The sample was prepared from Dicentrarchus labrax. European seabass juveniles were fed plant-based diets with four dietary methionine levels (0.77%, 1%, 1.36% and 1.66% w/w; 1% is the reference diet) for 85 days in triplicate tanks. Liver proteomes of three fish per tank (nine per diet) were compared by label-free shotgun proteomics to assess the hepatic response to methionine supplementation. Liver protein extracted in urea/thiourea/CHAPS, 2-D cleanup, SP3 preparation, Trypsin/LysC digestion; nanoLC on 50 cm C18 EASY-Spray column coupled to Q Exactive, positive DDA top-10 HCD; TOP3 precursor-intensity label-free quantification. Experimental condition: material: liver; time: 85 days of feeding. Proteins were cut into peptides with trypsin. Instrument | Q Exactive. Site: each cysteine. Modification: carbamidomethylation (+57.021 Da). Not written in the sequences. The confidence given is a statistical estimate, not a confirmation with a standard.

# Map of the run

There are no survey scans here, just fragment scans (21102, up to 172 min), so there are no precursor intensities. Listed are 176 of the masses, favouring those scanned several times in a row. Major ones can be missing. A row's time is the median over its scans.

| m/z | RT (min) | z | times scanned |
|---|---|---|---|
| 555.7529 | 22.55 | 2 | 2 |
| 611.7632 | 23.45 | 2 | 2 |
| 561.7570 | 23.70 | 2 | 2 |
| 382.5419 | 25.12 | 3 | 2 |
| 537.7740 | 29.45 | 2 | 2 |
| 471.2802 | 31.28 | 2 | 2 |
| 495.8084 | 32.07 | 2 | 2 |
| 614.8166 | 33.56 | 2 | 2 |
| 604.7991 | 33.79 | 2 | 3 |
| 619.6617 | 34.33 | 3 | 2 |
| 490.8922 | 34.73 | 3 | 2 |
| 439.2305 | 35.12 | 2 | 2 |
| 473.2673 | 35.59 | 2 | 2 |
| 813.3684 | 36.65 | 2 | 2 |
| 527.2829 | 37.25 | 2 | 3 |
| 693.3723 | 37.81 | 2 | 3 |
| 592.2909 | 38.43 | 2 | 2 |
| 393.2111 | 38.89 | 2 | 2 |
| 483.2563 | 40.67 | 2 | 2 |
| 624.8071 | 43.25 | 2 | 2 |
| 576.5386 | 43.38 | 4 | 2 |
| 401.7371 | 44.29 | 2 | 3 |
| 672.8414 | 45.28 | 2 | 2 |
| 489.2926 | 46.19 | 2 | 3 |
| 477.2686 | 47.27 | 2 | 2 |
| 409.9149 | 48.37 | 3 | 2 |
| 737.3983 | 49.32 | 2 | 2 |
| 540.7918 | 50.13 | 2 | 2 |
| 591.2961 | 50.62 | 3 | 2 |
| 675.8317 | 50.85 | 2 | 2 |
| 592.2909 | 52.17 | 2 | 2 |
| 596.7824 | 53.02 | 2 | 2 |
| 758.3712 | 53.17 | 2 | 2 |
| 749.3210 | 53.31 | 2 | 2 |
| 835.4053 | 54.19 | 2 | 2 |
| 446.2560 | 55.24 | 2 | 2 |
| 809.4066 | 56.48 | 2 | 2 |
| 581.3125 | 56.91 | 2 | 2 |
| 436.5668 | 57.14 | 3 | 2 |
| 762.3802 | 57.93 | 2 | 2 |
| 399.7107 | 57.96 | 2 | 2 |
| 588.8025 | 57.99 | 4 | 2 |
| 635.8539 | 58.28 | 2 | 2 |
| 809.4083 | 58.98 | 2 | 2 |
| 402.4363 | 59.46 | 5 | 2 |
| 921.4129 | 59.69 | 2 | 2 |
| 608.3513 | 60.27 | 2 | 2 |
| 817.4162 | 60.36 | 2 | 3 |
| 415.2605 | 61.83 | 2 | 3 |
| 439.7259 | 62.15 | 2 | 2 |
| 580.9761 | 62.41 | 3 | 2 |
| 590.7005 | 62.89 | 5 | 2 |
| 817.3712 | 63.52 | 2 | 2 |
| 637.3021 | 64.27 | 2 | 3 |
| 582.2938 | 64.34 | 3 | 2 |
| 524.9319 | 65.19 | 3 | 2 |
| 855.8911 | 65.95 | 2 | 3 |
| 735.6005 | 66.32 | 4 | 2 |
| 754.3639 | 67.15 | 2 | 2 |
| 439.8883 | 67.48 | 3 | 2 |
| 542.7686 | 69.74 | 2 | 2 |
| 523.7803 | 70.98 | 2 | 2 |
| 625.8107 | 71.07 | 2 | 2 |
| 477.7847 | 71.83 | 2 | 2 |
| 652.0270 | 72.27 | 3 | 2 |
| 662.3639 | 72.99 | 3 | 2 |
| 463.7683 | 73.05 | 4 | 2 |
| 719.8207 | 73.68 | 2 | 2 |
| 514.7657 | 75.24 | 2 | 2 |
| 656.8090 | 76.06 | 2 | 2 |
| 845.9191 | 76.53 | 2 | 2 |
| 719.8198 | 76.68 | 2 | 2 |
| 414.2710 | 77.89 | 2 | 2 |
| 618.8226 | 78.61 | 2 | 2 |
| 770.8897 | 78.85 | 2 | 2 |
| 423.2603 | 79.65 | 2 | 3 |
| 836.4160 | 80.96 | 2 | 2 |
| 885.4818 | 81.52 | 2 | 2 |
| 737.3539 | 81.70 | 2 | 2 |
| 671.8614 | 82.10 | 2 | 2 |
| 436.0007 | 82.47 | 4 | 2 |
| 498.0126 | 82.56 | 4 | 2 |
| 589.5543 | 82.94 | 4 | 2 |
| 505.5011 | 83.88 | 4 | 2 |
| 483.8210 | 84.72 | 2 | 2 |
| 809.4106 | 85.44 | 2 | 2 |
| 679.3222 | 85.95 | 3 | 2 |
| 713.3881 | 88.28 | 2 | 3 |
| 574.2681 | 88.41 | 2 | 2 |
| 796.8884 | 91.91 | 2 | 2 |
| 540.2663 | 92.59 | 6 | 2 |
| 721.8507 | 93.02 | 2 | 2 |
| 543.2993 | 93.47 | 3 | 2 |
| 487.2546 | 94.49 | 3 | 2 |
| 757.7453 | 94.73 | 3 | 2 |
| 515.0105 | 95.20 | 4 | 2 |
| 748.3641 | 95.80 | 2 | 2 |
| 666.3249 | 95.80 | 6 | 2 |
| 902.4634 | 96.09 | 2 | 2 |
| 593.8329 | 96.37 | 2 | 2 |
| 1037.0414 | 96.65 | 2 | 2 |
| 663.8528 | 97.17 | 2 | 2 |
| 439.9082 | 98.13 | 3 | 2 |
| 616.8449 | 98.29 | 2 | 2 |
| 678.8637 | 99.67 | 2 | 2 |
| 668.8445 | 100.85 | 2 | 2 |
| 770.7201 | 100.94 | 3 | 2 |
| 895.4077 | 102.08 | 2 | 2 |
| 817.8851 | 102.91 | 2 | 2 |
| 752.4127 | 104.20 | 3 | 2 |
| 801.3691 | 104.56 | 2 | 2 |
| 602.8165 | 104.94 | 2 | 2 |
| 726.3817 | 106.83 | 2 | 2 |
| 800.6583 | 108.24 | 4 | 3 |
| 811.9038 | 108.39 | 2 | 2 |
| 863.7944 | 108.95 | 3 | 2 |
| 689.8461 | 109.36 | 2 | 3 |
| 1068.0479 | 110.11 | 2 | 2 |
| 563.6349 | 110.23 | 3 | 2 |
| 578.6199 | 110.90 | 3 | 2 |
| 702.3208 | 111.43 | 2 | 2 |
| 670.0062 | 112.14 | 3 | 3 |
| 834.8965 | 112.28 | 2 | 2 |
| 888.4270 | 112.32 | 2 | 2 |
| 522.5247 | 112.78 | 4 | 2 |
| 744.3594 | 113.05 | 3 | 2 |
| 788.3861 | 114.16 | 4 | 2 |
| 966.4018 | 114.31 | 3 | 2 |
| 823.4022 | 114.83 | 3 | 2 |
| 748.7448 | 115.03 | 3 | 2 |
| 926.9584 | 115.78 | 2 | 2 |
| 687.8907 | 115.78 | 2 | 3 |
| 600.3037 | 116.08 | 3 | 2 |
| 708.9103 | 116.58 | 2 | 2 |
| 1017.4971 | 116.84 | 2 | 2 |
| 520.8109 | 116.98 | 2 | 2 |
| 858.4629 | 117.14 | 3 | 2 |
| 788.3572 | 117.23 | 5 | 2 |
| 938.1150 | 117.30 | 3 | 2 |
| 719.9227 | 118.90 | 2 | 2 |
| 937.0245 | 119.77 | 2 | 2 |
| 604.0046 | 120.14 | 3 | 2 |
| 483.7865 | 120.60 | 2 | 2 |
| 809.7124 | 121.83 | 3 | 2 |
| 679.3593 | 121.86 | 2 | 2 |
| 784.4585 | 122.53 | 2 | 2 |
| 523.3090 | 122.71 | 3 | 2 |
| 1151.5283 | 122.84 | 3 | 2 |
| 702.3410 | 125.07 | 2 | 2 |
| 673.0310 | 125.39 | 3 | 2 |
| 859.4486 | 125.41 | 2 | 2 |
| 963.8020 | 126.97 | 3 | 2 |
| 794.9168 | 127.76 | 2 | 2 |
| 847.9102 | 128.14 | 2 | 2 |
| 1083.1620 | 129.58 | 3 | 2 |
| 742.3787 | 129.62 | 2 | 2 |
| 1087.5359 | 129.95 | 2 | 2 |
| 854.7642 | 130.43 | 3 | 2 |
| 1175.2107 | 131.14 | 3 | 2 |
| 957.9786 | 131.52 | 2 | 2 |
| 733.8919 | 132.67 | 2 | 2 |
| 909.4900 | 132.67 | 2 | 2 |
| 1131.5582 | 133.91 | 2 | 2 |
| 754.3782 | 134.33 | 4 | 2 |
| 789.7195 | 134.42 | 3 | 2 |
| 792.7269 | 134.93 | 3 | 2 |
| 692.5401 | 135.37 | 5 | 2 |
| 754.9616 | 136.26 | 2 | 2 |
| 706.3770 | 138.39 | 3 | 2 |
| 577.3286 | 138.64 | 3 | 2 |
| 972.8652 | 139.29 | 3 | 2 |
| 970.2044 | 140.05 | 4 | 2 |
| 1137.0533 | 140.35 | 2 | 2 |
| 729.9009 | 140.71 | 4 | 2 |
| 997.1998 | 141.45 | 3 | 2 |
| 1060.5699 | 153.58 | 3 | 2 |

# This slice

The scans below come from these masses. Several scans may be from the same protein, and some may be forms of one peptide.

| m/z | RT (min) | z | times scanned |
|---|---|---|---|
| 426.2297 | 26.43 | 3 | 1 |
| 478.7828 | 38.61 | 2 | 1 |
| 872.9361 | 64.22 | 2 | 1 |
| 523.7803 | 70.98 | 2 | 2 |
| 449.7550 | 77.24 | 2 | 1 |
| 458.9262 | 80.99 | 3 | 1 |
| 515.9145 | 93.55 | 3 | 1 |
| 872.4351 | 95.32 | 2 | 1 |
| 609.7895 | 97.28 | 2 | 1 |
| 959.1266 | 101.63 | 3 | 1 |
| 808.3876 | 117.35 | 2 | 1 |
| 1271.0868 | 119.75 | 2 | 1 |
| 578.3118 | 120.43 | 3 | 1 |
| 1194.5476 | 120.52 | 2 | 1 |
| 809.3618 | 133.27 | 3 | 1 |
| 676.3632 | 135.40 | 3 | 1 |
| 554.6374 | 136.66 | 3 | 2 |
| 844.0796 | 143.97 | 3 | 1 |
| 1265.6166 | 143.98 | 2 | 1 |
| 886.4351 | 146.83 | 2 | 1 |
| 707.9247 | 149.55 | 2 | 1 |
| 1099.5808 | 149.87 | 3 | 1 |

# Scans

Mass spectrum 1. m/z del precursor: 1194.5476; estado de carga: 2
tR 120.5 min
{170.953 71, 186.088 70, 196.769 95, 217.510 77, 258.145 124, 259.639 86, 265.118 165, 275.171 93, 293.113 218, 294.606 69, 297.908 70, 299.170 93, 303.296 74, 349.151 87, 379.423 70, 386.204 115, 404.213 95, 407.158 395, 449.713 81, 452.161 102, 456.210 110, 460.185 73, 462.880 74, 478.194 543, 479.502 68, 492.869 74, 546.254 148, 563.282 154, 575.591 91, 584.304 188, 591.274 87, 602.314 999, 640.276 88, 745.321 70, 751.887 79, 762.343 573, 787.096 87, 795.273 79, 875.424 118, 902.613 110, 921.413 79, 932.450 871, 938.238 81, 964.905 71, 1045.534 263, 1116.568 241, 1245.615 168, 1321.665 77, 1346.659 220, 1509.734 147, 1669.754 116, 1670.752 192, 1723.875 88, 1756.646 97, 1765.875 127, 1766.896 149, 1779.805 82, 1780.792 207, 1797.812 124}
First choice: YENAIQCYTEAIGLCPTEQK
Chance of being right: 99%
From: Mitochondrial import receptor subunit TOM70 (A0A8C4GQS6)
Fragment matches:
| m/z | ion |
|---|---|
| 602.314 | y5 |
| 932.450 | y8 |
| 762.343 | y6 |
| 478.194 | b4 |
| 407.158 | b3 |
| 1045.534 | y9 |
| 1116.568 | y10 |
| 1346.659 | y12 |
| 293.113 | b2 |
| 1780.792 | y15-NH3 |
| 1670.752 | y14 M+1 |
| 584.304 | y5-H2O |
| 1245.615 | y11 |
| 265.118 | a2 |
| 563.282 | a5 |
| 1509.734 | y13 |
| 1797.812 | y15 |
| 258.145 | y2-NH3 |
| 875.424 | y7 |
| 1669.754 | y14 |
| 386.204 | y3-H2O |
| 456.210 | internal-PTEQ |
| 452.161 | internal-QCY |
| 404.213 | y3 |
| 275.171 | y2 |
| 299.170 | internal-NAI |
| 591.274 | b5 |
| 1779.805 | y15-H2O |
| 460.185 | b4-H2O |
| 186.088 | internal-NA |
| 745.321 | y6-NH3 |

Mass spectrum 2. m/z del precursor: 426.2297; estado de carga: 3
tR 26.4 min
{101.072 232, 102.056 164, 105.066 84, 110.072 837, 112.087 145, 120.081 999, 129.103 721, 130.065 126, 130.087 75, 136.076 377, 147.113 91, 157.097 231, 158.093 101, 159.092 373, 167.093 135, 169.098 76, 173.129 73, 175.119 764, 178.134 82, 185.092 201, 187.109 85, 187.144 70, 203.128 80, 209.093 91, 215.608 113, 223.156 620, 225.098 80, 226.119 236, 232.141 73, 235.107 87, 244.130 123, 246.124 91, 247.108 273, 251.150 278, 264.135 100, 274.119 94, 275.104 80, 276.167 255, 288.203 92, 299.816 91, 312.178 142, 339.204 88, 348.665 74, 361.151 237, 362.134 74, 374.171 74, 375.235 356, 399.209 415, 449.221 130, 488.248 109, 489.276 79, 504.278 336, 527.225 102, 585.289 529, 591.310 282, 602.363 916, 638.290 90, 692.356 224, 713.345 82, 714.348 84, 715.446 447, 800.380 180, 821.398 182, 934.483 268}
First choice: VDKLETSESLR
Chance of being right: 99%
From: Clathrin heavy chain (cltca, A0A8P4G7Q3)
Fragment matches:
| m/z | ion |
|---|---|
| 175.119 | y1 |
| 375.235 | y3 |
| 504.278 | y4 |
| 591.310 | y5 |
| 934.483 | y8 |
| 692.356 | y6 |
| 821.398 | y7 |
| 102.056 | immonium E |
| 112.087 | immonium R-NH3 |
| 244.130 | y4-NH3²⁺ |
| 158.093 | y1-NH3 |
| 288.203 | y2 |
| 187.109 | a2 |

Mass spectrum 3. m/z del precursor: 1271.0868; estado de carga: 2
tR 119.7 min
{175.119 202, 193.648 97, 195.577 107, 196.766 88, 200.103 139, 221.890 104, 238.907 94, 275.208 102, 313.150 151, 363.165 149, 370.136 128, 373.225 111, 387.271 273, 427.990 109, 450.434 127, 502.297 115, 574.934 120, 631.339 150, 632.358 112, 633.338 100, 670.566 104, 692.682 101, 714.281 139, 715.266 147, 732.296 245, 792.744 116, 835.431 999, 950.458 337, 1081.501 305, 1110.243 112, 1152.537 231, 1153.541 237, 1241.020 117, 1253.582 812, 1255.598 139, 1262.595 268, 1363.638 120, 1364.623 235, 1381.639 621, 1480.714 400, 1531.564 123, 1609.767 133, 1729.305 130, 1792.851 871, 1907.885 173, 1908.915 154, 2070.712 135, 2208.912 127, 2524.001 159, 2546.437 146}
First choice: QAYTGNNPSQVQTAMDGFEDVIR
Chance of being right: 99%
From: Mitochondrial import receptor subunit TOM70 (A0A8C4GQS6)
Fragment matches:
| m/z | ion |
|---|---|
| 835.431 | y7 |
| 1792.851 | y16 |
| 1253.582 | y11 |
| 1381.639 | y12 |
| 1480.714 | y13 |
| 950.458 | y8 |
| 1081.501 | y9 |
| 387.271 | y3 |
| 732.296 | b7-NH3 |
| 1153.541 | y10 M+1 |
| 1364.623 | y12-NH3 |
| 1152.537 | y10 |
| 175.119 | y1 |
| 313.150 | internal-PSQ |
| 631.339 | y5 |
| 363.165 | b3 |
| 200.103 | b2 |
| 1363.638 | y12-H2O |
| 502.297 | y4 |

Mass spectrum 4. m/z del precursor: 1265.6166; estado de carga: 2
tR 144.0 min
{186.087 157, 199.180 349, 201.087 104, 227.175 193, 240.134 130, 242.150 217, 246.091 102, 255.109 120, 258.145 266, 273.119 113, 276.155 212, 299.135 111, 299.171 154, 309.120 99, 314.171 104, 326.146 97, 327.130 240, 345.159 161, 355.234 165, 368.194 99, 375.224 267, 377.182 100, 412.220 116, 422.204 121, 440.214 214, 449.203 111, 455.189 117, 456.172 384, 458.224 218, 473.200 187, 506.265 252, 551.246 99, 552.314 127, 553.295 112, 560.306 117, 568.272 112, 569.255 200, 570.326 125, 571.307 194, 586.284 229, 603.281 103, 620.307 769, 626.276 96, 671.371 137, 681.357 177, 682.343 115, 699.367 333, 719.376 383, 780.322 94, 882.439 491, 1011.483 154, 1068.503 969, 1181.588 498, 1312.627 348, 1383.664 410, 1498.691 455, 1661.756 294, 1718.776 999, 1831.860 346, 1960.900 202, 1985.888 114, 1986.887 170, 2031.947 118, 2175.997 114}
First choice: ILQGSAELGYDAMLGEYVNMVEK
Chance of being right: 99%
From: 60 kDa heat shock protein, mitochondrial (hspd1, A0A8P4KN40)
Fragment matches:
| m/z | ion |
|---|---|
| 1718.776 | y15 |
| 1068.503 | y9 |
| 620.307 | y5 |
| 1181.588 | y10 |
| 882.439 | y7 |
| 1498.691 | y13 |
| 1383.664 | y12 |
| 719.376 | y6 |
| 199.180 | a2 |
| 1312.627 | y11 |
| 1831.860 | y16 |
| 699.367 | b7 |
| 1661.756 | y14 |
| 375.224 | y3 |
| 258.145 | y2-H2O |
| 506.265 | y4 |
| 242.150 | internal-LQ |
| 276.155 | y2 |
| 1960.900 | y17 |
| 227.175 | b2 |
| 681.357 | b7-H2O |
| 355.234 | b3 |
| 345.159 | internal-VNM |
| 186.087 | internal-QG |
| 299.171 | internal-LQG |
| 1011.483 | y8 |
| 671.371 | a7 |
| 552.314 | b6-H2O |
| 570.326 | b6 |
| 255.109 | internal-QGS-H2O |
| 2031.947 | y18 |
| 682.343 | b7-NH3 |
| 2175.997 | y20 |
| 273.119 | internal-QGS |
| 553.295 | b6-NH3 |
| 449.203 | internal-LGYD |
| 201.087 | internal-AE |
| 314.171 | internal-AEL |
| 603.281 | y5-NH3 |
| 246.091 | internal-NM |
| 377.182 | internal-YVN |

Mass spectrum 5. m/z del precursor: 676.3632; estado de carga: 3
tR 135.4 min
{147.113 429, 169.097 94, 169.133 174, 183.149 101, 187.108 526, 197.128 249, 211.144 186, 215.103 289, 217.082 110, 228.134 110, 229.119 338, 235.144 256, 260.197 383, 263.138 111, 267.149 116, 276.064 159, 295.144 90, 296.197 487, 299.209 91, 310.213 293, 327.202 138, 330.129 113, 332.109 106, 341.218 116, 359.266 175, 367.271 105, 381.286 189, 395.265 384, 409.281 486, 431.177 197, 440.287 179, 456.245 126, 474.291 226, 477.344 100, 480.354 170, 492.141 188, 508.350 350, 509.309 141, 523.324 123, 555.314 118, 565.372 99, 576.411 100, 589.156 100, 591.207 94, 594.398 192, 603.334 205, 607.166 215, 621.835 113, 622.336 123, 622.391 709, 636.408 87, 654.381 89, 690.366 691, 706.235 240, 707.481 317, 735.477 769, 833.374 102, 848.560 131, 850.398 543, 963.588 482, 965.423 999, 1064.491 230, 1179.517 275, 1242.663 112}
First choice: LPVVVGGLLDVDCSEDVIK
Chance of being right: 98%
From: Clathrin heavy chain (cltca, A0A8P4G7Q3)
Fragment matches:
| m/z | ion |
|---|---|
| 965.423 | y8 |
| 735.477 | b8 |
| 622.391 | b7 |
| 690.366 | y6 |
| 850.398 | y7 |
| 187.108 | internal-DV-CO |
| 296.197 | internal-PVV |
| 409.281 | b4 |
| 963.588 | b10 |
| 147.113 | y1 |
| 395.265 | internal-PVVV |
| 260.197 | y2 |
| 508.350 | b5 |
| 229.119 | internal-LD |
| 707.481 | a8 |
| 310.213 | b3 |
| 215.103 | internal-DV |
| 1179.517 | y10 |
| 197.128 | internal-PV |
| 1064.491 | y9 |
| 474.291 | y4 |
| 603.334 | y5 |
| 431.177 | internal-SEDV |
| 594.398 | a7 |
| 381.286 | a4 |
| 492.141 | internal-DCSE |
| 211.144 | b2 |
| 359.266 | y3 |
| 169.133 | internal-PV-CO |
| 480.354 | a5 |
| 276.064 | internal-DC |
| 509.309 | internal-PVVVGG |
| 327.202 | internal-VGGL |
| 848.560 | b9 |
| 341.218 | internal-GGLL |
| 330.129 | internal-DVD |
| 228.134 | internal-GGL |
| 217.082 | internal-SE |
| 332.109 | internal-SED |
| 833.374 | y7-NH3 |
| 183.149 | a2 |
| 565.372 | b6 |

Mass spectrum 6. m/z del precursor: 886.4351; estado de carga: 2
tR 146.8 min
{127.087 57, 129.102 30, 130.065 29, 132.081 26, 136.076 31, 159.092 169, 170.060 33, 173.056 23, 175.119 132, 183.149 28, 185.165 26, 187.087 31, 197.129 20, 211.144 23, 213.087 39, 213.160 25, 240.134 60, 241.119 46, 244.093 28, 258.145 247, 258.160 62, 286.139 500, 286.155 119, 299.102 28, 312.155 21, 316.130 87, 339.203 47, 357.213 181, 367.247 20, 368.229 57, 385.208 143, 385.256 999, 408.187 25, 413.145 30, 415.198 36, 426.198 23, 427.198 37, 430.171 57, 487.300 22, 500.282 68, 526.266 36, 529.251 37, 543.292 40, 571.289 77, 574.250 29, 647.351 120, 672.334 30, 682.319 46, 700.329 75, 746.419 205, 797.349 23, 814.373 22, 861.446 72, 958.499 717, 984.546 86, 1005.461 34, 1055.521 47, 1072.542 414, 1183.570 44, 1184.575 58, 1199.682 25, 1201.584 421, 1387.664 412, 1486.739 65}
First choice: N[Deamidated]GIVWENPDVFDPLR
Chance of being right: 99%
From: aromatase (A0A8C4FB56)
Fragment matches:
| m/z | ion |
|---|---|
| 385.256 | y3 |
| 958.499 | y8 |
| 286.139 | b3 |
| 1201.584 | y10 |
| 1072.542 | y9 |
| 1387.664 | y11 |
| 258.145 | a3 |
| 746.419 | y6 |
| 357.213 | a4 |
| 159.092 | immonium W |
| 385.208 | b4 |
| 175.119 | y1 |
| 647.351 | y5 |
| 286.155 | internal-VW |
| 316.130 | internal-WE |
| 571.289 | b5 |
| 700.329 | b6 |
| 861.446 | y7 |
| 500.282 | y4 |
| 1486.739 | y12 |
| 258.160 | internal-VW-CO |
| 1184.575 | y10-H2O M+1 |
| 368.229 | y3-NH3 |
| 430.171 | internal-WEN |
| 1055.521 | y9-NH3 |
| 682.319 | b6-H2O |
| 1183.570 | y10-H2O |
| 543.292 | a5 |
| 213.087 | internal-PD |
| 415.198 | internal-VWE |
| 672.334 | a6 |
| 574.250 | internal-PDVFD |
| 183.149 | internal-PL-CO |
| 244.093 | internal-EN |
| 185.165 | internal-IV-CO |
| 213.160 | internal-IV |
| 797.349 | b7-NH3 |
| 426.198 | internal-NPDV |
| 211.144 | internal-PL |
| 173.056 | b2 |
| 814.373 | b7 |
| 312.155 | internal-PDV |
| 367.247 | y3-H2O |

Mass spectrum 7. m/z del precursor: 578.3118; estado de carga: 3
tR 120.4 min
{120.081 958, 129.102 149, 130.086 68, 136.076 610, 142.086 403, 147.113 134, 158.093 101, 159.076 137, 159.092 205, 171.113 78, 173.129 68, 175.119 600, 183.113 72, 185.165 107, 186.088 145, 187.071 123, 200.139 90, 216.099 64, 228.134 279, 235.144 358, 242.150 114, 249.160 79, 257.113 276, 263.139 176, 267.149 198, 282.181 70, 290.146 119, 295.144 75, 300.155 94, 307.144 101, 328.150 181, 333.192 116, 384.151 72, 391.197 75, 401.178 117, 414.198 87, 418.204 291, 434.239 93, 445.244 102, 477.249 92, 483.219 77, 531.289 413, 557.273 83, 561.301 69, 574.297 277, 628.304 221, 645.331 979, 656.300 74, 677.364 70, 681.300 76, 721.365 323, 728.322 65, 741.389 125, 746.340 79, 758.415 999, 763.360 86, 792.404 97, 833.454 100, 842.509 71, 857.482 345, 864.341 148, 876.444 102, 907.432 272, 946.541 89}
First choice: VYLNADSLVLNLQDR
Chance of being right: 99%
From: Prohibitin (A0A8C4DYI6)
Fragment matches:
| m/z | ion |
|---|---|
| 758.415 | y6 |
| 645.331 | y5 |
| 136.076 | immonium Y |
| 175.119 | y1 |
| 531.289 | y4 |
| 235.144 | a2 |
| 857.482 | y7 |
| 418.204 | y3 |
| 228.134 | internal-LN |
| 628.304 | y5-NH3 |
| 263.139 | b2 |
| 186.088 | internal-NA |
| 159.076 | internal-AD-CO |
| 741.389 | y6-NH3 |
| 187.071 | internal-AD |
| 290.146 | y2 |
| 401.178 | y3-NH3 |
| 242.150 | internal-LQ |
| 876.444 | b8 |
| 158.093 | y1-NH3 |
| 200.139 | internal-LN-CO |
| 414.198 | internal-LNAD |
| 763.360 | b7 |
| 746.340 | b7-NH3 |
| 391.197 | internal-YLN |
| 561.301 | b5 |

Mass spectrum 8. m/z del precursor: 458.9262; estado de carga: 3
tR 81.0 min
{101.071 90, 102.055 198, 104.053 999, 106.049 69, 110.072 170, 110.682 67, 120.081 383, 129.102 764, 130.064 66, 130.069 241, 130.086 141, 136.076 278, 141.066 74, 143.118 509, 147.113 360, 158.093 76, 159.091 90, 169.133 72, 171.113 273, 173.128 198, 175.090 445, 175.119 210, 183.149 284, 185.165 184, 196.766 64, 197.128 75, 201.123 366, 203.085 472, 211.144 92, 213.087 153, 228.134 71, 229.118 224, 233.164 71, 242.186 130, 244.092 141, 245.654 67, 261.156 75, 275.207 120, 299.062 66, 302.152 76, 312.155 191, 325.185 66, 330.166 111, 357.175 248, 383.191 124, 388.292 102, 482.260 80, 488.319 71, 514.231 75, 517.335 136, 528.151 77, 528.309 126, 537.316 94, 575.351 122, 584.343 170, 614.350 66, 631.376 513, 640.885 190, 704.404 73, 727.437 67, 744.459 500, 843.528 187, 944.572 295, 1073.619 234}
First choice: MAVETVINELKK
Chance of being right: 99%
From: 60 kDa heat shock protein, mitochondrial (hspd1, A0A8P4KN40)
Fragment matches:
| m/z | ion |
|---|---|
| 104.053 | immonium M |
| 129.102 | y1-H2O |
| 631.376 | y5 |
| 143.118 | internal-AV-CO |
| 744.459 | y6 |
| 203.085 | b2 |
| 175.090 | a2 |
| 201.123 | internal-TV |
| 147.113 | y1 |
| 944.572 | y8 |
| 171.113 | internal-AV |
| 357.175 | internal-INE |
| 1073.619 | y9 |
| 229.118 | internal-VE |
| 102.055 | immonium E |
| 173.128 | internal-TV-CO |
| 312.155 | internal-VET-H2O |
| 843.528 | y7 |
| 244.092 | internal-NE |
| 130.086 | y1-NH3 |
| 517.335 | y4 |
| 242.186 | internal-LK |
| 528.309 | y9-H2O²⁺ |
| 275.207 | y2 |
| 330.166 | internal-VET |
| 388.292 | y3 |
| 537.316 | y9²⁺ |
| 302.152 | b3 |
| 514.231 | b5-H2O |
| 228.134 | internal-IN |
| 727.437 | y6-NH3 |
| 614.350 | y5-NH3 |

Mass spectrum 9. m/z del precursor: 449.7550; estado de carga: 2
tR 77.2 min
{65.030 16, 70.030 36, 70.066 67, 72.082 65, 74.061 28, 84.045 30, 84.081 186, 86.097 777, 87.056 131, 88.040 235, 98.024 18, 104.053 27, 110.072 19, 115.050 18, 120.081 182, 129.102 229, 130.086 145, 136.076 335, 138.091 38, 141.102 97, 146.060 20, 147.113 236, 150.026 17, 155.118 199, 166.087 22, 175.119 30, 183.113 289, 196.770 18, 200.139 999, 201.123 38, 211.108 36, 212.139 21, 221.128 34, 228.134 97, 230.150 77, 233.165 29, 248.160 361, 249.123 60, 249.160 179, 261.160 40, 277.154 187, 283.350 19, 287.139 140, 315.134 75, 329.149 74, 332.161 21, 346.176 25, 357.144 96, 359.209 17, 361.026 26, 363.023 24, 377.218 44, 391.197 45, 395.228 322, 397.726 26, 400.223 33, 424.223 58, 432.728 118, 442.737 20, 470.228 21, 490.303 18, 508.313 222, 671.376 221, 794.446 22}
First choice: NLYLFTK
Chance of being right: 99%
From: Apolipoprotein M (A0A8P4KDX2)
Fragment matches:
| m/z | ion |
|---|---|
| 200.139 | a2 |
| 86.097 | immonium L/I |
| 248.160 | y2 |
| 136.076 | immonium Y |
| 395.228 | y3 |
| 147.113 | y1 |
| 129.102 | y1-H2O |
| 508.313 | y4 |
| 671.376 | y5 |
| 277.154 | internal-LY |
| 84.081 | immonium K-NH3 |
| 120.081 | immonium F |
| 249.160 | internal-LY-CO |
| 130.086 | y1-NH3 |
| 87.056 | a1 |
| 228.134 | b2 |
| 230.150 | y2-H2O |
| 249.123 | internal-FT |
| 424.223 | internal-YLF |
| 391.197 | b3 |
| 377.218 | y3-H2O |
| 261.160 | internal-LF |
| 211.108 | b2-NH3 |
| 221.128 | internal-FT-CO |
| 233.165 | internal-LF-CO |
| 74.061 | immonium T |
| 490.303 | y4-H2O |

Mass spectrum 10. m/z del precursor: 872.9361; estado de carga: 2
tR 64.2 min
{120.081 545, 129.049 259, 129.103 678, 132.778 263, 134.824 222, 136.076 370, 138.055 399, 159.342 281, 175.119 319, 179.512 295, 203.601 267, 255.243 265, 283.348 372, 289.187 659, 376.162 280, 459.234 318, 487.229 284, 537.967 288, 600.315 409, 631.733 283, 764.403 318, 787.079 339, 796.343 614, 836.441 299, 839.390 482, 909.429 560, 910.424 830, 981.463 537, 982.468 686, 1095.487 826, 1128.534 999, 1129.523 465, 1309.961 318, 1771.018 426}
First choice: KFNNLFAAGNYSEAAK
Chance of being right: 90%
From: Clathrin heavy chain (cltca, A0A8P4G7Q3)
Fragment matches:
| m/z | ion |
|---|---|
| 1128.534 | y11 |
| 910.424 | y9 |
| 129.103 | y1-H2O |
| 289.187 | y3 |
| 120.081 | immonium F |
| 981.463 | y10 |
| 839.390 | y8 |
| 600.315 | b5-NH3 |
| 136.076 | immonium Y |
| 764.403 | b6 |
| 487.229 | b4-NH3 |
| 376.162 | internal-FNN |

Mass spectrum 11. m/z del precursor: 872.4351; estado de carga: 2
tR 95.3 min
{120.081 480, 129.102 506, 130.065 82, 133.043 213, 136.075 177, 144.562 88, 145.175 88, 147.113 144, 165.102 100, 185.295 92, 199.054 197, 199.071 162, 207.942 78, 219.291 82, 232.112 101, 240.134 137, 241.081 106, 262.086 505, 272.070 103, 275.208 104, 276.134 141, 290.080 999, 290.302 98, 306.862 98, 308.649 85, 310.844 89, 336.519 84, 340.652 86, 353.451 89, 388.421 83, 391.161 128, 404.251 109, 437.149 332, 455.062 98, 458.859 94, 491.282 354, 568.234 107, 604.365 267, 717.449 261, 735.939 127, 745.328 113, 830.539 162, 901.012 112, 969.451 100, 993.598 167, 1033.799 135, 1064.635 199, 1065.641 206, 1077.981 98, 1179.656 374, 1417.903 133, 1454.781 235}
First choice: CEFQDAYLLLSEKK
Chance of being right: 99%
From: 60 kDa heat shock protein, mitochondrial (hspd1, A0A8P4KN40)
Fragment matches:
| m/z | ion |
|---|---|
| 290.080 | b2 |
| 129.102 | y1-H2O |
| 262.086 | a2 |
| 120.081 | immonium F |
| 1179.656 | y10 |
| 491.282 | y4 |
| 437.149 | b3 |
| 604.365 | y5 |
| 717.449 | y6 |
| 1454.781 | y12 |
| 133.043 | a1 |
| 1065.641 | y9 M+1 |
| 1064.635 | y9 |
| 136.075 | immonium Y |
| 993.598 | y8 |
| 830.539 | y7 |
| 147.113 | y1 |
| 276.134 | internal-FQ |
| 391.161 | internal-FQD |
| 404.251 | y3 |
| 275.208 | y2 |
| 272.070 | b2-H2O |

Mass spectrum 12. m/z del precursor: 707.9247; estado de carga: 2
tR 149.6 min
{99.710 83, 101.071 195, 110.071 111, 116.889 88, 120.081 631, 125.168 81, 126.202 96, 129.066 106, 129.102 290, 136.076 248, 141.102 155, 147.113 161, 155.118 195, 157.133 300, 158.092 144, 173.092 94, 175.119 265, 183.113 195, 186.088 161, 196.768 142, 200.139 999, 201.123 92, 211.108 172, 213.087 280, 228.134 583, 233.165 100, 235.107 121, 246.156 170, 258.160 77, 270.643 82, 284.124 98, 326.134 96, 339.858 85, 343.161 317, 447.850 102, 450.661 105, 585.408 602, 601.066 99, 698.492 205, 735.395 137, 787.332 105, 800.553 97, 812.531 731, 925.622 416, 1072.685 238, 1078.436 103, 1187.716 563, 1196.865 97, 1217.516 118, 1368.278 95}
First choice: NLDFLNILLLAR
Chance of being right: 99%
From: aromatase (A0A8C4FB56)
Fragment matches:
| m/z | ion |
|---|---|
| 200.139 | a2 |
| 812.531 | y7 |
| 120.081 | immonium F |
| 585.408 | y5 |
| 228.134 | b2 |
| 1187.716 | y10 |
| 925.622 | y8 |
| 343.161 | b3 |
| 175.119 | y1 |
| 1072.685 | y9 |
| 698.492 | y6 |
| 211.108 | b2-NH3 |
| 246.156 | y2 |
| 158.092 | y1-NH3 |
| 326.134 | b3-NH3 |

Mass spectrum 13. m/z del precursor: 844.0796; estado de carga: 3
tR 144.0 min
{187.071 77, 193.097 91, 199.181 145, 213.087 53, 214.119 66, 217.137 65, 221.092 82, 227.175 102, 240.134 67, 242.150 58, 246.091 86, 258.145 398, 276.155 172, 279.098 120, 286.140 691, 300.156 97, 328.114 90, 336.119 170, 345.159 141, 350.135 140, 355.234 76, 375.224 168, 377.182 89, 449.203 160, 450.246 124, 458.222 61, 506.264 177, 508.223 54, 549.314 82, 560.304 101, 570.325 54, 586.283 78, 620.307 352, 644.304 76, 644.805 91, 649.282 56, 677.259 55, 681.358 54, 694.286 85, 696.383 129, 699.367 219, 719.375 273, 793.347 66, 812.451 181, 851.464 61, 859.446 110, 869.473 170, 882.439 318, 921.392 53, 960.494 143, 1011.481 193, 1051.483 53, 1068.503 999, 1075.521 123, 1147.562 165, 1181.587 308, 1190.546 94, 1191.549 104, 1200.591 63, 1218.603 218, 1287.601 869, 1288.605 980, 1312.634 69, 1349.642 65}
The same neutral mass as scan 4, at another charge and at about the same time. The peaks in common include that scan's y4, y5, y6, y7, y8, y9, y10 and y11.
First choice: ILQGSAELGYDAMLGEYVNMVEK
Chance of being right: 99%
From: 60 kDa heat shock protein, mitochondrial (hspd1, A0A8P4KN40)
Fragment matches:
| m/z | ion |
|---|---|
| 1068.503 | y9 |
| 258.145 | y2-H2O |
| 620.307 | y5 |
| 882.439 | y7 |
| 1181.587 | y10 |
| 719.375 | y6 |
| 699.367 | b7 |
| 1218.603 | b12 |
| 1011.481 | y8 |
| 812.451 | b8 |
| 506.264 | y4 |
| 276.155 | y2 |
| 869.473 | b9 |
| 336.119 | internal-GYD |
| 375.224 | y3 |
| 1147.562 | b11 |
| 449.203 | internal-LGYD |
| 199.181 | a2 |
| 345.159 | internal-VNM |
| 350.135 | internal-YDA |
| 279.098 | internal-YD |
| 227.175 | b2 |
| 300.156 | internal-ELG |
| 193.097 | internal-GY-CO |
| 377.182 | internal-YVN |
| 246.091 | internal-NM |
| 221.092 | internal-GY |
| 187.071 | internal-DA |
| 355.234 | b3 |
| 1312.634 | y11 |
| 214.119 | internal-VN |
| 1349.642 | b13 |
| 1200.591 | b12-H2O |
| 851.464 | b9-H2O |
| 242.150 | internal-LQ |
| 570.325 | b6 |
| 508.223 | internal-YVNM |
| 681.358 | b7-H2O |
| 1051.483 | y9-NH3 |

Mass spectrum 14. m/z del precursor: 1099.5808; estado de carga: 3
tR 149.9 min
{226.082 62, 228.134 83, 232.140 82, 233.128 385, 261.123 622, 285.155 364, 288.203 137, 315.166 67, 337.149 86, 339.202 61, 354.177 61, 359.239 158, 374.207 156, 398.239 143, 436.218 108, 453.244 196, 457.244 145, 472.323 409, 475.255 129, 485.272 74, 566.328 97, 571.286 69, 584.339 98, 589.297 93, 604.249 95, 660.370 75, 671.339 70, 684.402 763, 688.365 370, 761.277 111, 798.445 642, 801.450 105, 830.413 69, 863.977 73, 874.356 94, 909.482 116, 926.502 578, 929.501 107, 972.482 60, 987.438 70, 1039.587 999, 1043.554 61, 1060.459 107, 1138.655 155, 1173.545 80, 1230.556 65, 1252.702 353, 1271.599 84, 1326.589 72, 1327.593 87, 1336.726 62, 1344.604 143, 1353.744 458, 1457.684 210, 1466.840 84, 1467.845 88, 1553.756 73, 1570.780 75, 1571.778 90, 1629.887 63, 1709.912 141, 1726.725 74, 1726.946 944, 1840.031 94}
First choice: GQVLSVCVEEENIIPYITNVLQNPDLALR
Chance of being right: 99%
From: Clathrin heavy chain (cltca, A0A8P4G7Q3)
Fragment matches:
| m/z | ion |
|---|---|
| 1039.587 | y9 |
| 1726.946 | y15 |
| 684.402 | y6 |
| 798.445 | y7 |
| 261.123 | internal-PY |
| 926.502 | y8 |
| 1353.744 | y12 |
| 472.323 | y4 |
| 233.128 | internal-PY-CO |
| 688.365 | internal-PYITNV |
| 285.155 | b3 |
| 1252.702 | y11 |
| 1457.684 | b13 |
| 453.244 | internal-LQNP |
| 359.239 | y3 |
| 374.207 | internal-IPY |
| 1138.655 | y10 |
| 1344.604 | b12 |
| 398.239 | b4 |
| 1709.912 | y15-NH3 |
| 288.203 | y2 |
| 475.255 | internal-PYIT |
| 909.482 | y8-NH3 |
| 584.339 | b6 |
| 566.328 | b6-H2O |
| 1840.031 | y16 |
| 589.297 | internal-PYITN |
| 1571.778 | b14 M+1 |
| 1467.845 | y13 M+1 |
| 1327.593 | b12-NH3 |
| 1466.840 | y13 |
| 228.134 | internal-QV |
| 1570.780 | b14 |
| 485.272 | b5 |
| 863.977 | y15²⁺ |
| 1553.756 | b14-NH3 |
| 1326.589 | b12-H2O |
| 315.166 | internal-TNV |
| 1230.556 | b11 |
| 1629.887 | y14 |
| 1336.726 | y12-NH3 |
| 972.482 | b9 |

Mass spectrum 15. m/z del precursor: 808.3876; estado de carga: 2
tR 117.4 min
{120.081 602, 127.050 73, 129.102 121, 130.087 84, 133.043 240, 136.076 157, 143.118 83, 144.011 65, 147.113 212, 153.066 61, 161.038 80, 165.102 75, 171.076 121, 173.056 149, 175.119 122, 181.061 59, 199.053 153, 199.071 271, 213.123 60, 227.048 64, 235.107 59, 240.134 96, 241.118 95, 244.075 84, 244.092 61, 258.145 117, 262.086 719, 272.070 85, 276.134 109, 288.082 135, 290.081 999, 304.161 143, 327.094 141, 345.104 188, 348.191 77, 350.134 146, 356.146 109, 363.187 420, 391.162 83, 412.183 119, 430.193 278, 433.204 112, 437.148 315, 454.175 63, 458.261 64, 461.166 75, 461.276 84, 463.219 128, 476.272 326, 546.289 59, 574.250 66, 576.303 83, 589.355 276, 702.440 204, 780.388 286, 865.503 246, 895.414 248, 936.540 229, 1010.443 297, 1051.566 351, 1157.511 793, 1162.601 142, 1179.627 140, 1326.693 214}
Relative to scan 11, this peptide measures about 128.10 Da lighter. The peaks in common include that scan's b2, b3 and y1. Shifted by that mass: scan 11's y4 to 363.187 (y3 here), y5 to 476.272 (y4 here), y6 to 589.355 (y5 here), y7 to 702.440 (y6 here), y8 to 865.503 (y7 here).
First choice: CEFQDAYLLLSEK
Chance of being right: 99%
From: 60 kDa heat shock protein, mitochondrial (hspd1, A0A8P4KN40)
Fragment matches:
| m/z | ion |
|---|---|
| 290.081 | b2 |
| 262.086 | a2 |
| 120.081 | immonium F |
| 363.187 | y3 |
| 1051.566 | y9 |
| 476.272 | y4 |
| 437.148 | b3 |
| 589.355 | y5 |
| 865.503 | y7 |
| 133.043 | a1 |
| 936.540 | y8 |
| 1326.693 | y11 |
| 147.113 | y1 |
| 702.440 | y6 |
| 136.076 | immonium Y |
| 350.134 | internal-DAY |
| 1162.601 | y10-NH3 |
| 1179.627 | y10 |
| 463.219 | internal-DAYL |
| 129.102 | y1-H2O |
| 258.145 | y2-H2O |
| 276.134 | internal-FQ |
| 272.070 | b2-H2O |
| 130.087 | y1-NH3 |
| 461.276 | internal-AYLL |
| 391.162 | internal-FQD |
| 348.191 | internal-AYL |
| 458.261 | y4-H2O |
| 244.092 | internal-QD |
| 235.107 | internal-AY |
Probable second peptide in the scan: GDDGIFDDSFIEER/2 at m/z 807.85, with b2 173.056, y1 175.119, b3 288.082, y2 304.161, b4 345.104, y3 433.204, y4 546.289, y6 780.388, y7 895.414, y8 1010.443, y9 1157.511

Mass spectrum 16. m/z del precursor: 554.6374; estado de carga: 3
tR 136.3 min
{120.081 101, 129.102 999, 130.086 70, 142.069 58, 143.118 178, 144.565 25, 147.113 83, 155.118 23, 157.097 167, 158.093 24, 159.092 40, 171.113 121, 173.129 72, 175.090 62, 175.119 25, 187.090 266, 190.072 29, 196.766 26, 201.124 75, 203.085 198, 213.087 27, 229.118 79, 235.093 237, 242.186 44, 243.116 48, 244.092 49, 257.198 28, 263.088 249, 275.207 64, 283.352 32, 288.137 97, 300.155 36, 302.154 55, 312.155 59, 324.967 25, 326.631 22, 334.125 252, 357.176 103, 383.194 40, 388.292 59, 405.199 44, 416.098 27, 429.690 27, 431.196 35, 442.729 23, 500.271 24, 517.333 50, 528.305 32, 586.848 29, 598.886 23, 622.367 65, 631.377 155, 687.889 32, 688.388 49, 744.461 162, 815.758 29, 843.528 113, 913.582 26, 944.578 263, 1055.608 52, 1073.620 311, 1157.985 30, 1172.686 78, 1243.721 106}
Relative to scan 8, this peptide measures about 287.13 Da heavier. Recurring here: that scan's y2, y3, y4, y5, y6, y7, y8 and y9.
First choice: GVMMAVETVINELKK
Chance of being right: 99%
From: 60 kDa heat shock protein, mitochondrial (hspd1, A0A8P4KN40)
Fragment matches:
| m/z | ion |
|---|---|
| 129.102 | a2 |
| 1073.620 | y9 |
| 944.578 | y8 |
| 334.125 | internal-MMA |
| 263.088 | internal-MM |
| 235.093 | internal-MM-CO |
| 203.085 | internal-MA |
| 143.118 | internal-AV-CO |
| 157.097 | b2 |
| 744.461 | y6 |
| 631.377 | y5 |
| 171.113 | internal-AV |
| 843.528 | y7 |
| 1243.721 | y11 |
| 357.176 | internal-INE |
| 288.137 | b3 |
| 147.113 | y1 |
| 229.118 | internal-VE |
| 1172.686 | y10 |
| 201.124 | internal-TV |
| 173.129 | internal-TV-CO |
| 130.086 | y1-NH3 |
| 622.367 | y11²⁺ |
| 275.207 | y2 |
| 175.090 | internal-MA-CO |
| 388.292 | y3 |
| 302.154 | internal-MAV |
| 1055.608 | y9-H2O |
| 517.333 | y4 |
| 244.092 | internal-NE |
| 688.388 | y12²⁺ M+1 |
| 242.186 | internal-LK |
| 300.155 | internal-AVE |
| 431.196 | internal-MAVE |
| 528.305 | y9-H2O²⁺ |
| 687.889 | y12²⁺ |
| 586.848 | y10²⁺ |
| 257.198 | y2-H2O |

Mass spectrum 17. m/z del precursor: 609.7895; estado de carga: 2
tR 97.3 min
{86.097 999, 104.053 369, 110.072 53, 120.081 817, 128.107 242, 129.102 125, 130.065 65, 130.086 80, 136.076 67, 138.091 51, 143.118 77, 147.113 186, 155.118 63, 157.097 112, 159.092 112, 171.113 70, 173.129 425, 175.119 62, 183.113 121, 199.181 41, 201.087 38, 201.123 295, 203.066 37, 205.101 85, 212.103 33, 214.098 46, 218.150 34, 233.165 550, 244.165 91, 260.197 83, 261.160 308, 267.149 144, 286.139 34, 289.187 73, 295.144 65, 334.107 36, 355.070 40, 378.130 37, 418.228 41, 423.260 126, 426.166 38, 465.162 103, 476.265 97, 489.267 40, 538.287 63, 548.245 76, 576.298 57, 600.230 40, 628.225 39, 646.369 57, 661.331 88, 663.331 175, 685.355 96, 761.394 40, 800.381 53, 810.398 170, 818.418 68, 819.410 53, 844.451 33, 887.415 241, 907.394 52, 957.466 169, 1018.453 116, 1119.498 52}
First choice: VTMSDFDYLK
Chance of being right: 99%
From: non-specific serine/threonine protein kinase (A0A8P4KN27)
Fragment matches:
| m/z | ion |
|---|---|
| 86.097 | immonium L/I |
| 120.081 | immonium F |
| 173.129 | a2 |
| 104.053 | immonium M |
| 201.123 | b2 |
| 887.415 | y7 |
| 147.113 | y1 |
| 423.260 | y3 |
| 129.102 | y1-H2O |
| 183.113 | b2-H2O |
| 1018.453 | y8 |
| 465.162 | internal-SDFD |
| 685.355 | y5 |
| 260.197 | y2 |
| 130.086 | y1-NH3 |
| 136.076 | immonium Y |
| 538.287 | y4 |
| 800.381 | y6 |
| 1119.498 | y9 |
| 426.166 | internal-FDY |
| 378.130 | internal-DFD |
| 203.066 | internal-SD |
| 334.107 | internal-MSD |

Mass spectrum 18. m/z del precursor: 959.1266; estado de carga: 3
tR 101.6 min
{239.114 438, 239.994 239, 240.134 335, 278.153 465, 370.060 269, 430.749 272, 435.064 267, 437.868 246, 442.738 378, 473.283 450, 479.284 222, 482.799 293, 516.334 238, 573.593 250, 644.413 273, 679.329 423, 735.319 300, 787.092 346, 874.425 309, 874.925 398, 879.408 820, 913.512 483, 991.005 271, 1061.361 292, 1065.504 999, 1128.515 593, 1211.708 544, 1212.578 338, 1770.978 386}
First choice: EKPDLNDQTSPPLNNFSVAECQLMK
Chance of being right: 90%
From: a variant or close relative of non-specific serine/threonine protein kinase (A0A8P4KN27)
Fragment matches:
| m/z | ion |
|---|---|
| 1065.504 | y9 |
| 879.408 | y7 |
| 1128.515 | b10 |
| 278.153 | y2 |
| 679.329 | y5 |
| 874.925 | y15²⁺ M+1 |
| 1212.578 | y10 |
| 240.134 | b2-H2O |
| 874.425 | y15²⁺ |

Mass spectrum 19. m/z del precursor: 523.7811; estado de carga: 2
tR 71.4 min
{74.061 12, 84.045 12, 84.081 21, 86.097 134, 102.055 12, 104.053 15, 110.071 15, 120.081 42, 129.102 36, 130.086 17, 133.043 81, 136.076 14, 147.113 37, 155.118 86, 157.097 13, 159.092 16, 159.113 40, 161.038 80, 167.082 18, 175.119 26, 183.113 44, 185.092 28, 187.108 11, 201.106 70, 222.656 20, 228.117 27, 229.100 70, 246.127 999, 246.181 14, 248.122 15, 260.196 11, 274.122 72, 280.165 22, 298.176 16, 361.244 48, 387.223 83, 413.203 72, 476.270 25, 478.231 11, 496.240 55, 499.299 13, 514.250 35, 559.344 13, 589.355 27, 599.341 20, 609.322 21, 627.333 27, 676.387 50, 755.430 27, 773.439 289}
First choice: CIPSLDTLK
Chance of being right: 99%
From: 60 kDa heat shock protein, mitochondrial (hspd1, A0A8P4KN40)
Fragment matches:
| m/z | ion |
|---|---|
| 246.127 | a2 |
| 773.439 | y7 |
| 86.097 | immonium L/I |
| 387.223 | y7²⁺ |
| 133.043 | a1 |
| 413.203 | internal-PSLD |
| 274.122 | b2 |
| 676.387 | y6 |
| 361.244 | y3 |
| 147.113 | y1 |
| 129.102 | y1-H2O |
| 514.250 | internal-PSLDT |
| 185.092 | internal-PS |
| 589.355 | y5 |
| 627.333 | internal-PSLDTL |
| 755.430 | y7-H2O |
| 476.270 | y4 |
| 280.165 | internal-IPS-H2O |
| 84.081 | immonium K-NH3 |
| 167.082 | internal-PS-H2O |
| 130.086 | y1-NH3 |
| 298.176 | internal-IPS |
| 157.097 | internal-PS-CO |
| 74.061 | immonium T |
| 260.196 | y2 |

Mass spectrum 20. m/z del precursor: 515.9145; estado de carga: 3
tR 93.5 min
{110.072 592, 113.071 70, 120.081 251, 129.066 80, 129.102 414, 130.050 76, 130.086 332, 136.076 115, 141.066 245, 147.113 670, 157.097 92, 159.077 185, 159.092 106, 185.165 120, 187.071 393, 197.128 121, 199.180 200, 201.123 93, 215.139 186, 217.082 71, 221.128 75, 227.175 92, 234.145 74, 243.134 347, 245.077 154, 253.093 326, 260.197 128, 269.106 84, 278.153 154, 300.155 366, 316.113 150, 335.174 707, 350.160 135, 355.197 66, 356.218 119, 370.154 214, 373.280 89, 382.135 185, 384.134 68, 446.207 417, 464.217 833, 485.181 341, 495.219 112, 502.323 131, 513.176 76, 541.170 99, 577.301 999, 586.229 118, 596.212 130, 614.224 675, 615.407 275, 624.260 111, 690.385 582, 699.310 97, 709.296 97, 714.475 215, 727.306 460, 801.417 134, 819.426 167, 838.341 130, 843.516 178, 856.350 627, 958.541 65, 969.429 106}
First choice: TMHDELEIIEGMK
Chance of being right: 99%
From: 60 kDa heat shock protein, mitochondrial (hspd1, A0A8P4KN40)
Fragment matches:
| m/z | ion |
|---|---|
| 577.301 | y5 |
| 464.217 | y4 |
| 335.174 | y3 |
| 614.224 | b5 |
| 147.113 | y1 |
| 856.350 | b7 |
| 110.072 | immonium H |
| 690.385 | y6 |
| 727.306 | b6 |
| 446.207 | y4-H2O |
| 129.102 | y1-H2O |
| 187.071 | internal-EG |
| 300.155 | internal-IEG |
| 243.134 | internal-EL |
| 485.181 | b4 |
| 130.086 | y1-NH3 |
| 253.093 | internal-HD |
| 370.154 | b3 |
| 199.180 | internal-II-CO |
| 215.139 | internal-EL-CO |
| 382.135 | internal-HDE |
| 159.077 | internal-EG-CO |
| 819.426 | y7 |
| 245.077 | internal-DE |
| 278.153 | y2 |
| 801.417 | y7-H2O |
| 596.212 | b5-H2O |
| 838.341 | b7-H2O |
| 356.218 | internal-LEI |
| 586.229 | a5 |
| 495.219 | internal-HDEL |
| 969.429 | b8 |
| 709.296 | b6-H2O |
| 699.310 | a6 |
| 227.175 | internal-II |
| 269.106 | internal-MH |
| 513.176 | internal-MHDE |
| 217.082 | internal-DE-CO |
| 384.134 | internal-MHD |

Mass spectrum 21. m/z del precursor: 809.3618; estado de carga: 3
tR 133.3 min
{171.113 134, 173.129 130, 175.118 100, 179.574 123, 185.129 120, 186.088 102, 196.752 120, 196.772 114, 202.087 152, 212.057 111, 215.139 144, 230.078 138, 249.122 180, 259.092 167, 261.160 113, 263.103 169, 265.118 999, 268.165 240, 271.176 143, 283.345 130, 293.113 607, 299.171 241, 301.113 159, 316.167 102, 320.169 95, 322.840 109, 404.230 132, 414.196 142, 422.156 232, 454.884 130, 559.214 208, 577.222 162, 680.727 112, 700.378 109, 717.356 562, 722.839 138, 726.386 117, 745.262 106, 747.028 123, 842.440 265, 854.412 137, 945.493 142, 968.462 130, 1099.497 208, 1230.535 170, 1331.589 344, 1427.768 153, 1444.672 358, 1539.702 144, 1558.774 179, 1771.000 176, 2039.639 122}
First choice: YEEFDNAIITMMNHPTDAWK
Chance of being right: 99%
From: Clathrin heavy chain (cltca, A0A8P4G7Q3)
Fragment matches:
| m/z | ion |
|---|---|
| 265.118 | a2 |
| 293.113 | b2 |
| 717.356 | y6 |
| 1444.672 | y12 |
| 1331.589 | y11 |
| 299.171 | internal-NAI |
| 422.156 | b3 |
| 1099.497 | y9 |
| 1230.535 | y10 |
| 263.103 | internal-FD |
| 259.092 | internal-EE |
| 301.113 | internal-DNA |
| 215.139 | internal-IT |
| 414.196 | internal-DNAI |
| 230.078 | internal-DN |
| 722.839 | y12²⁺ |
| 854.412 | y7 |
| 404.230 | y3 |
| 968.462 | y8 |
| 185.129 | internal-AI |
| 186.088 | internal-NA |
| 316.167 | y2-NH3 |

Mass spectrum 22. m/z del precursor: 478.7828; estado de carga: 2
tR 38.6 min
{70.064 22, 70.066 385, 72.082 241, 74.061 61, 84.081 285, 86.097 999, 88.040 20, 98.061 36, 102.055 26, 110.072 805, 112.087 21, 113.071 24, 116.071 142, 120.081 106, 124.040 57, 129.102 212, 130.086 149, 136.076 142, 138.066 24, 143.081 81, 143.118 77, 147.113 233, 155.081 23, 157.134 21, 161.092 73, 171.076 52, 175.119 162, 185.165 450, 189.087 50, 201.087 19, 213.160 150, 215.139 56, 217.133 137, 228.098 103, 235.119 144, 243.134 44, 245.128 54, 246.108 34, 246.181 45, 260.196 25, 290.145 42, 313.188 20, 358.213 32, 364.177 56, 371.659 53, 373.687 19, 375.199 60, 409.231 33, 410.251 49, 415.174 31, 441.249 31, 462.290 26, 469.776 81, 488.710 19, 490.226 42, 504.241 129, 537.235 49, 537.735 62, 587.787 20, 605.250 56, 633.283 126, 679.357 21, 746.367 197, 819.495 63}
First choice: HPFLTTLK
Chance of being right: 99%
From: non-specific serine/threonine protein kinase (A0A8P4KN27)
Fragment matches:
| m/z | ion |
|---|---|
| 86.097 | immonium L/I |
| 110.072 | immonium H |
| 70.066 | immonium P |
| 84.081 | immonium K-NH3 |
| 147.113 | y1 |
| 129.102 | y1-H2O |
| 130.086 | y1-NH3 |
| 235.119 | b2 |
| 217.133 | internal-PF-CO |
| 120.081 | immonium F |
| 469.776 | prec-H2O²⁺ |
| 819.495 | y7 |
| 74.061 | immonium T |
| 364.177 | b3-H2O |
| 215.139 | internal-LT |
| 245.128 | internal-PF |
| 410.251 | y7²⁺ |
| 358.213 | internal-PFL |
| 462.290 | y4 |
| 260.196 | y2 |
| 679.357 | b6-H2O |
Probable second peptide in the scan: LVIEEAER/2 at m/z 479.76, with y1 175.119, b2 213.160, y3 375.199, y4 504.241, y5 633.283, y6 746.367

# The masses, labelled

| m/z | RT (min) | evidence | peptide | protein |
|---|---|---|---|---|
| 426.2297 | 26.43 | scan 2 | VDKLETSESLR | cltca |
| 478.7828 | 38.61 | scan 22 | HPFLTTLK | non-specific serine/threonine protein kinase (A0A8P4KN27) |
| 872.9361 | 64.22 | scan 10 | KFNNLFAAGNYSEAAK | cltca |
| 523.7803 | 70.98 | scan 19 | CIPSLDTLK | hspd1 |
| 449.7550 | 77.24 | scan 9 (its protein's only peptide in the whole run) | NLYLFTK | Apolipoprotein M (A0A8P4KDX2) (rests on one peptide) |
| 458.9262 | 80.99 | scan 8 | MAVETVINELKK | hspd1 |
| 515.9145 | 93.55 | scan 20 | TMHDELEIIEGMK | hspd1 |
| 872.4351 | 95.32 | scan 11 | CEFQDAYLLLSEKK | hspd1 |
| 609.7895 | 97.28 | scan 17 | VTMSDFDYLK | non-specific serine/threonine protein kinase (A0A8P4KN27) |
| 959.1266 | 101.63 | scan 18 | EKPDLNDQTSPPLNNFSVAECQLMK | a variant or close relative of non-specific serine/threonine protein kinase (A0A8P4KN27) |
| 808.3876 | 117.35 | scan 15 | CEFQDAYLLLSEK | hspd1 |
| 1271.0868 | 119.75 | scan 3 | QAYTGNNPSQVQTAMDGFEDVIR | Mitochondrial import receptor subunit TOM70 (A0A8C4GQS6) |
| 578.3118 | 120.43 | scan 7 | VYLNADSLVLNLQDR | Prohibitin (A0A8C4DYI6) |
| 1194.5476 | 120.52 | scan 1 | YENAIQCYTEAIGLCPTEQK | Mitochondrial import receptor subunit TOM70 (A0A8C4GQS6) |
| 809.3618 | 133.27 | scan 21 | YEEFDNAIITMMNHPTDAWK | cltca |
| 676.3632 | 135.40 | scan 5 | LPVVVGGLLDVDCSEDVIK | cltca |
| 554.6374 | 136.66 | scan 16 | GVMMAVETVINELKK | hspd1 |
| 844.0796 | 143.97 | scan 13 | ILQGSAELGYDAMLGEYVNMVEK | hspd1 |
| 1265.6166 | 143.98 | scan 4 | ILQGSAELGYDAMLGEYVNMVEK | hspd1 |
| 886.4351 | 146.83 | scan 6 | N[Deamidated]GIVWENPDVFDPLR | aromatase (A0A8C4FB56) |
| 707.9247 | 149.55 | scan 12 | NLDFLNILLLAR | aromatase (A0A8C4FB56) |
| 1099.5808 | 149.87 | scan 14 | GQVLSVCVEEENIIPYITNVLQNPDLALR | cltca |

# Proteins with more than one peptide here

- Scans 1 and 3: 2 peptides of Mitochondrial import receptor subunit TOM70 (A0A8C4GQS6). These scans cover residues 99-118 and 417-439 of its 577 residues.
- Scans 2, 5, 10, 14 and 21: 5 peptides of Clathrin heavy chain (cltca, A0A8P4G7Q3). These scans cover residues 322-350, 367-382, 812-830, 1368-1387 and 1617-1627 of its 1685 residues.
- Scans 4, 8, 11, 13, 15, 16, 19 and 20: 7 peptides of 60 kDa heat shock protein, mitochondrial (hspd1, A0A8P4KN40). These scans cover residues 143-157, 206-218, 237-250, 447-455 and 494-516 of its 579 residues.
- Scans 6 and 12: 2 peptides of aromatase (A0A8C4FB56). These scans cover residues 267-278 and 398-412 of its 492 residues.
- Scans 17, 18 and 22: 3 peptides of non-specific serine/threonine protein kinase (A0A8P4KN27) or of its close relatives.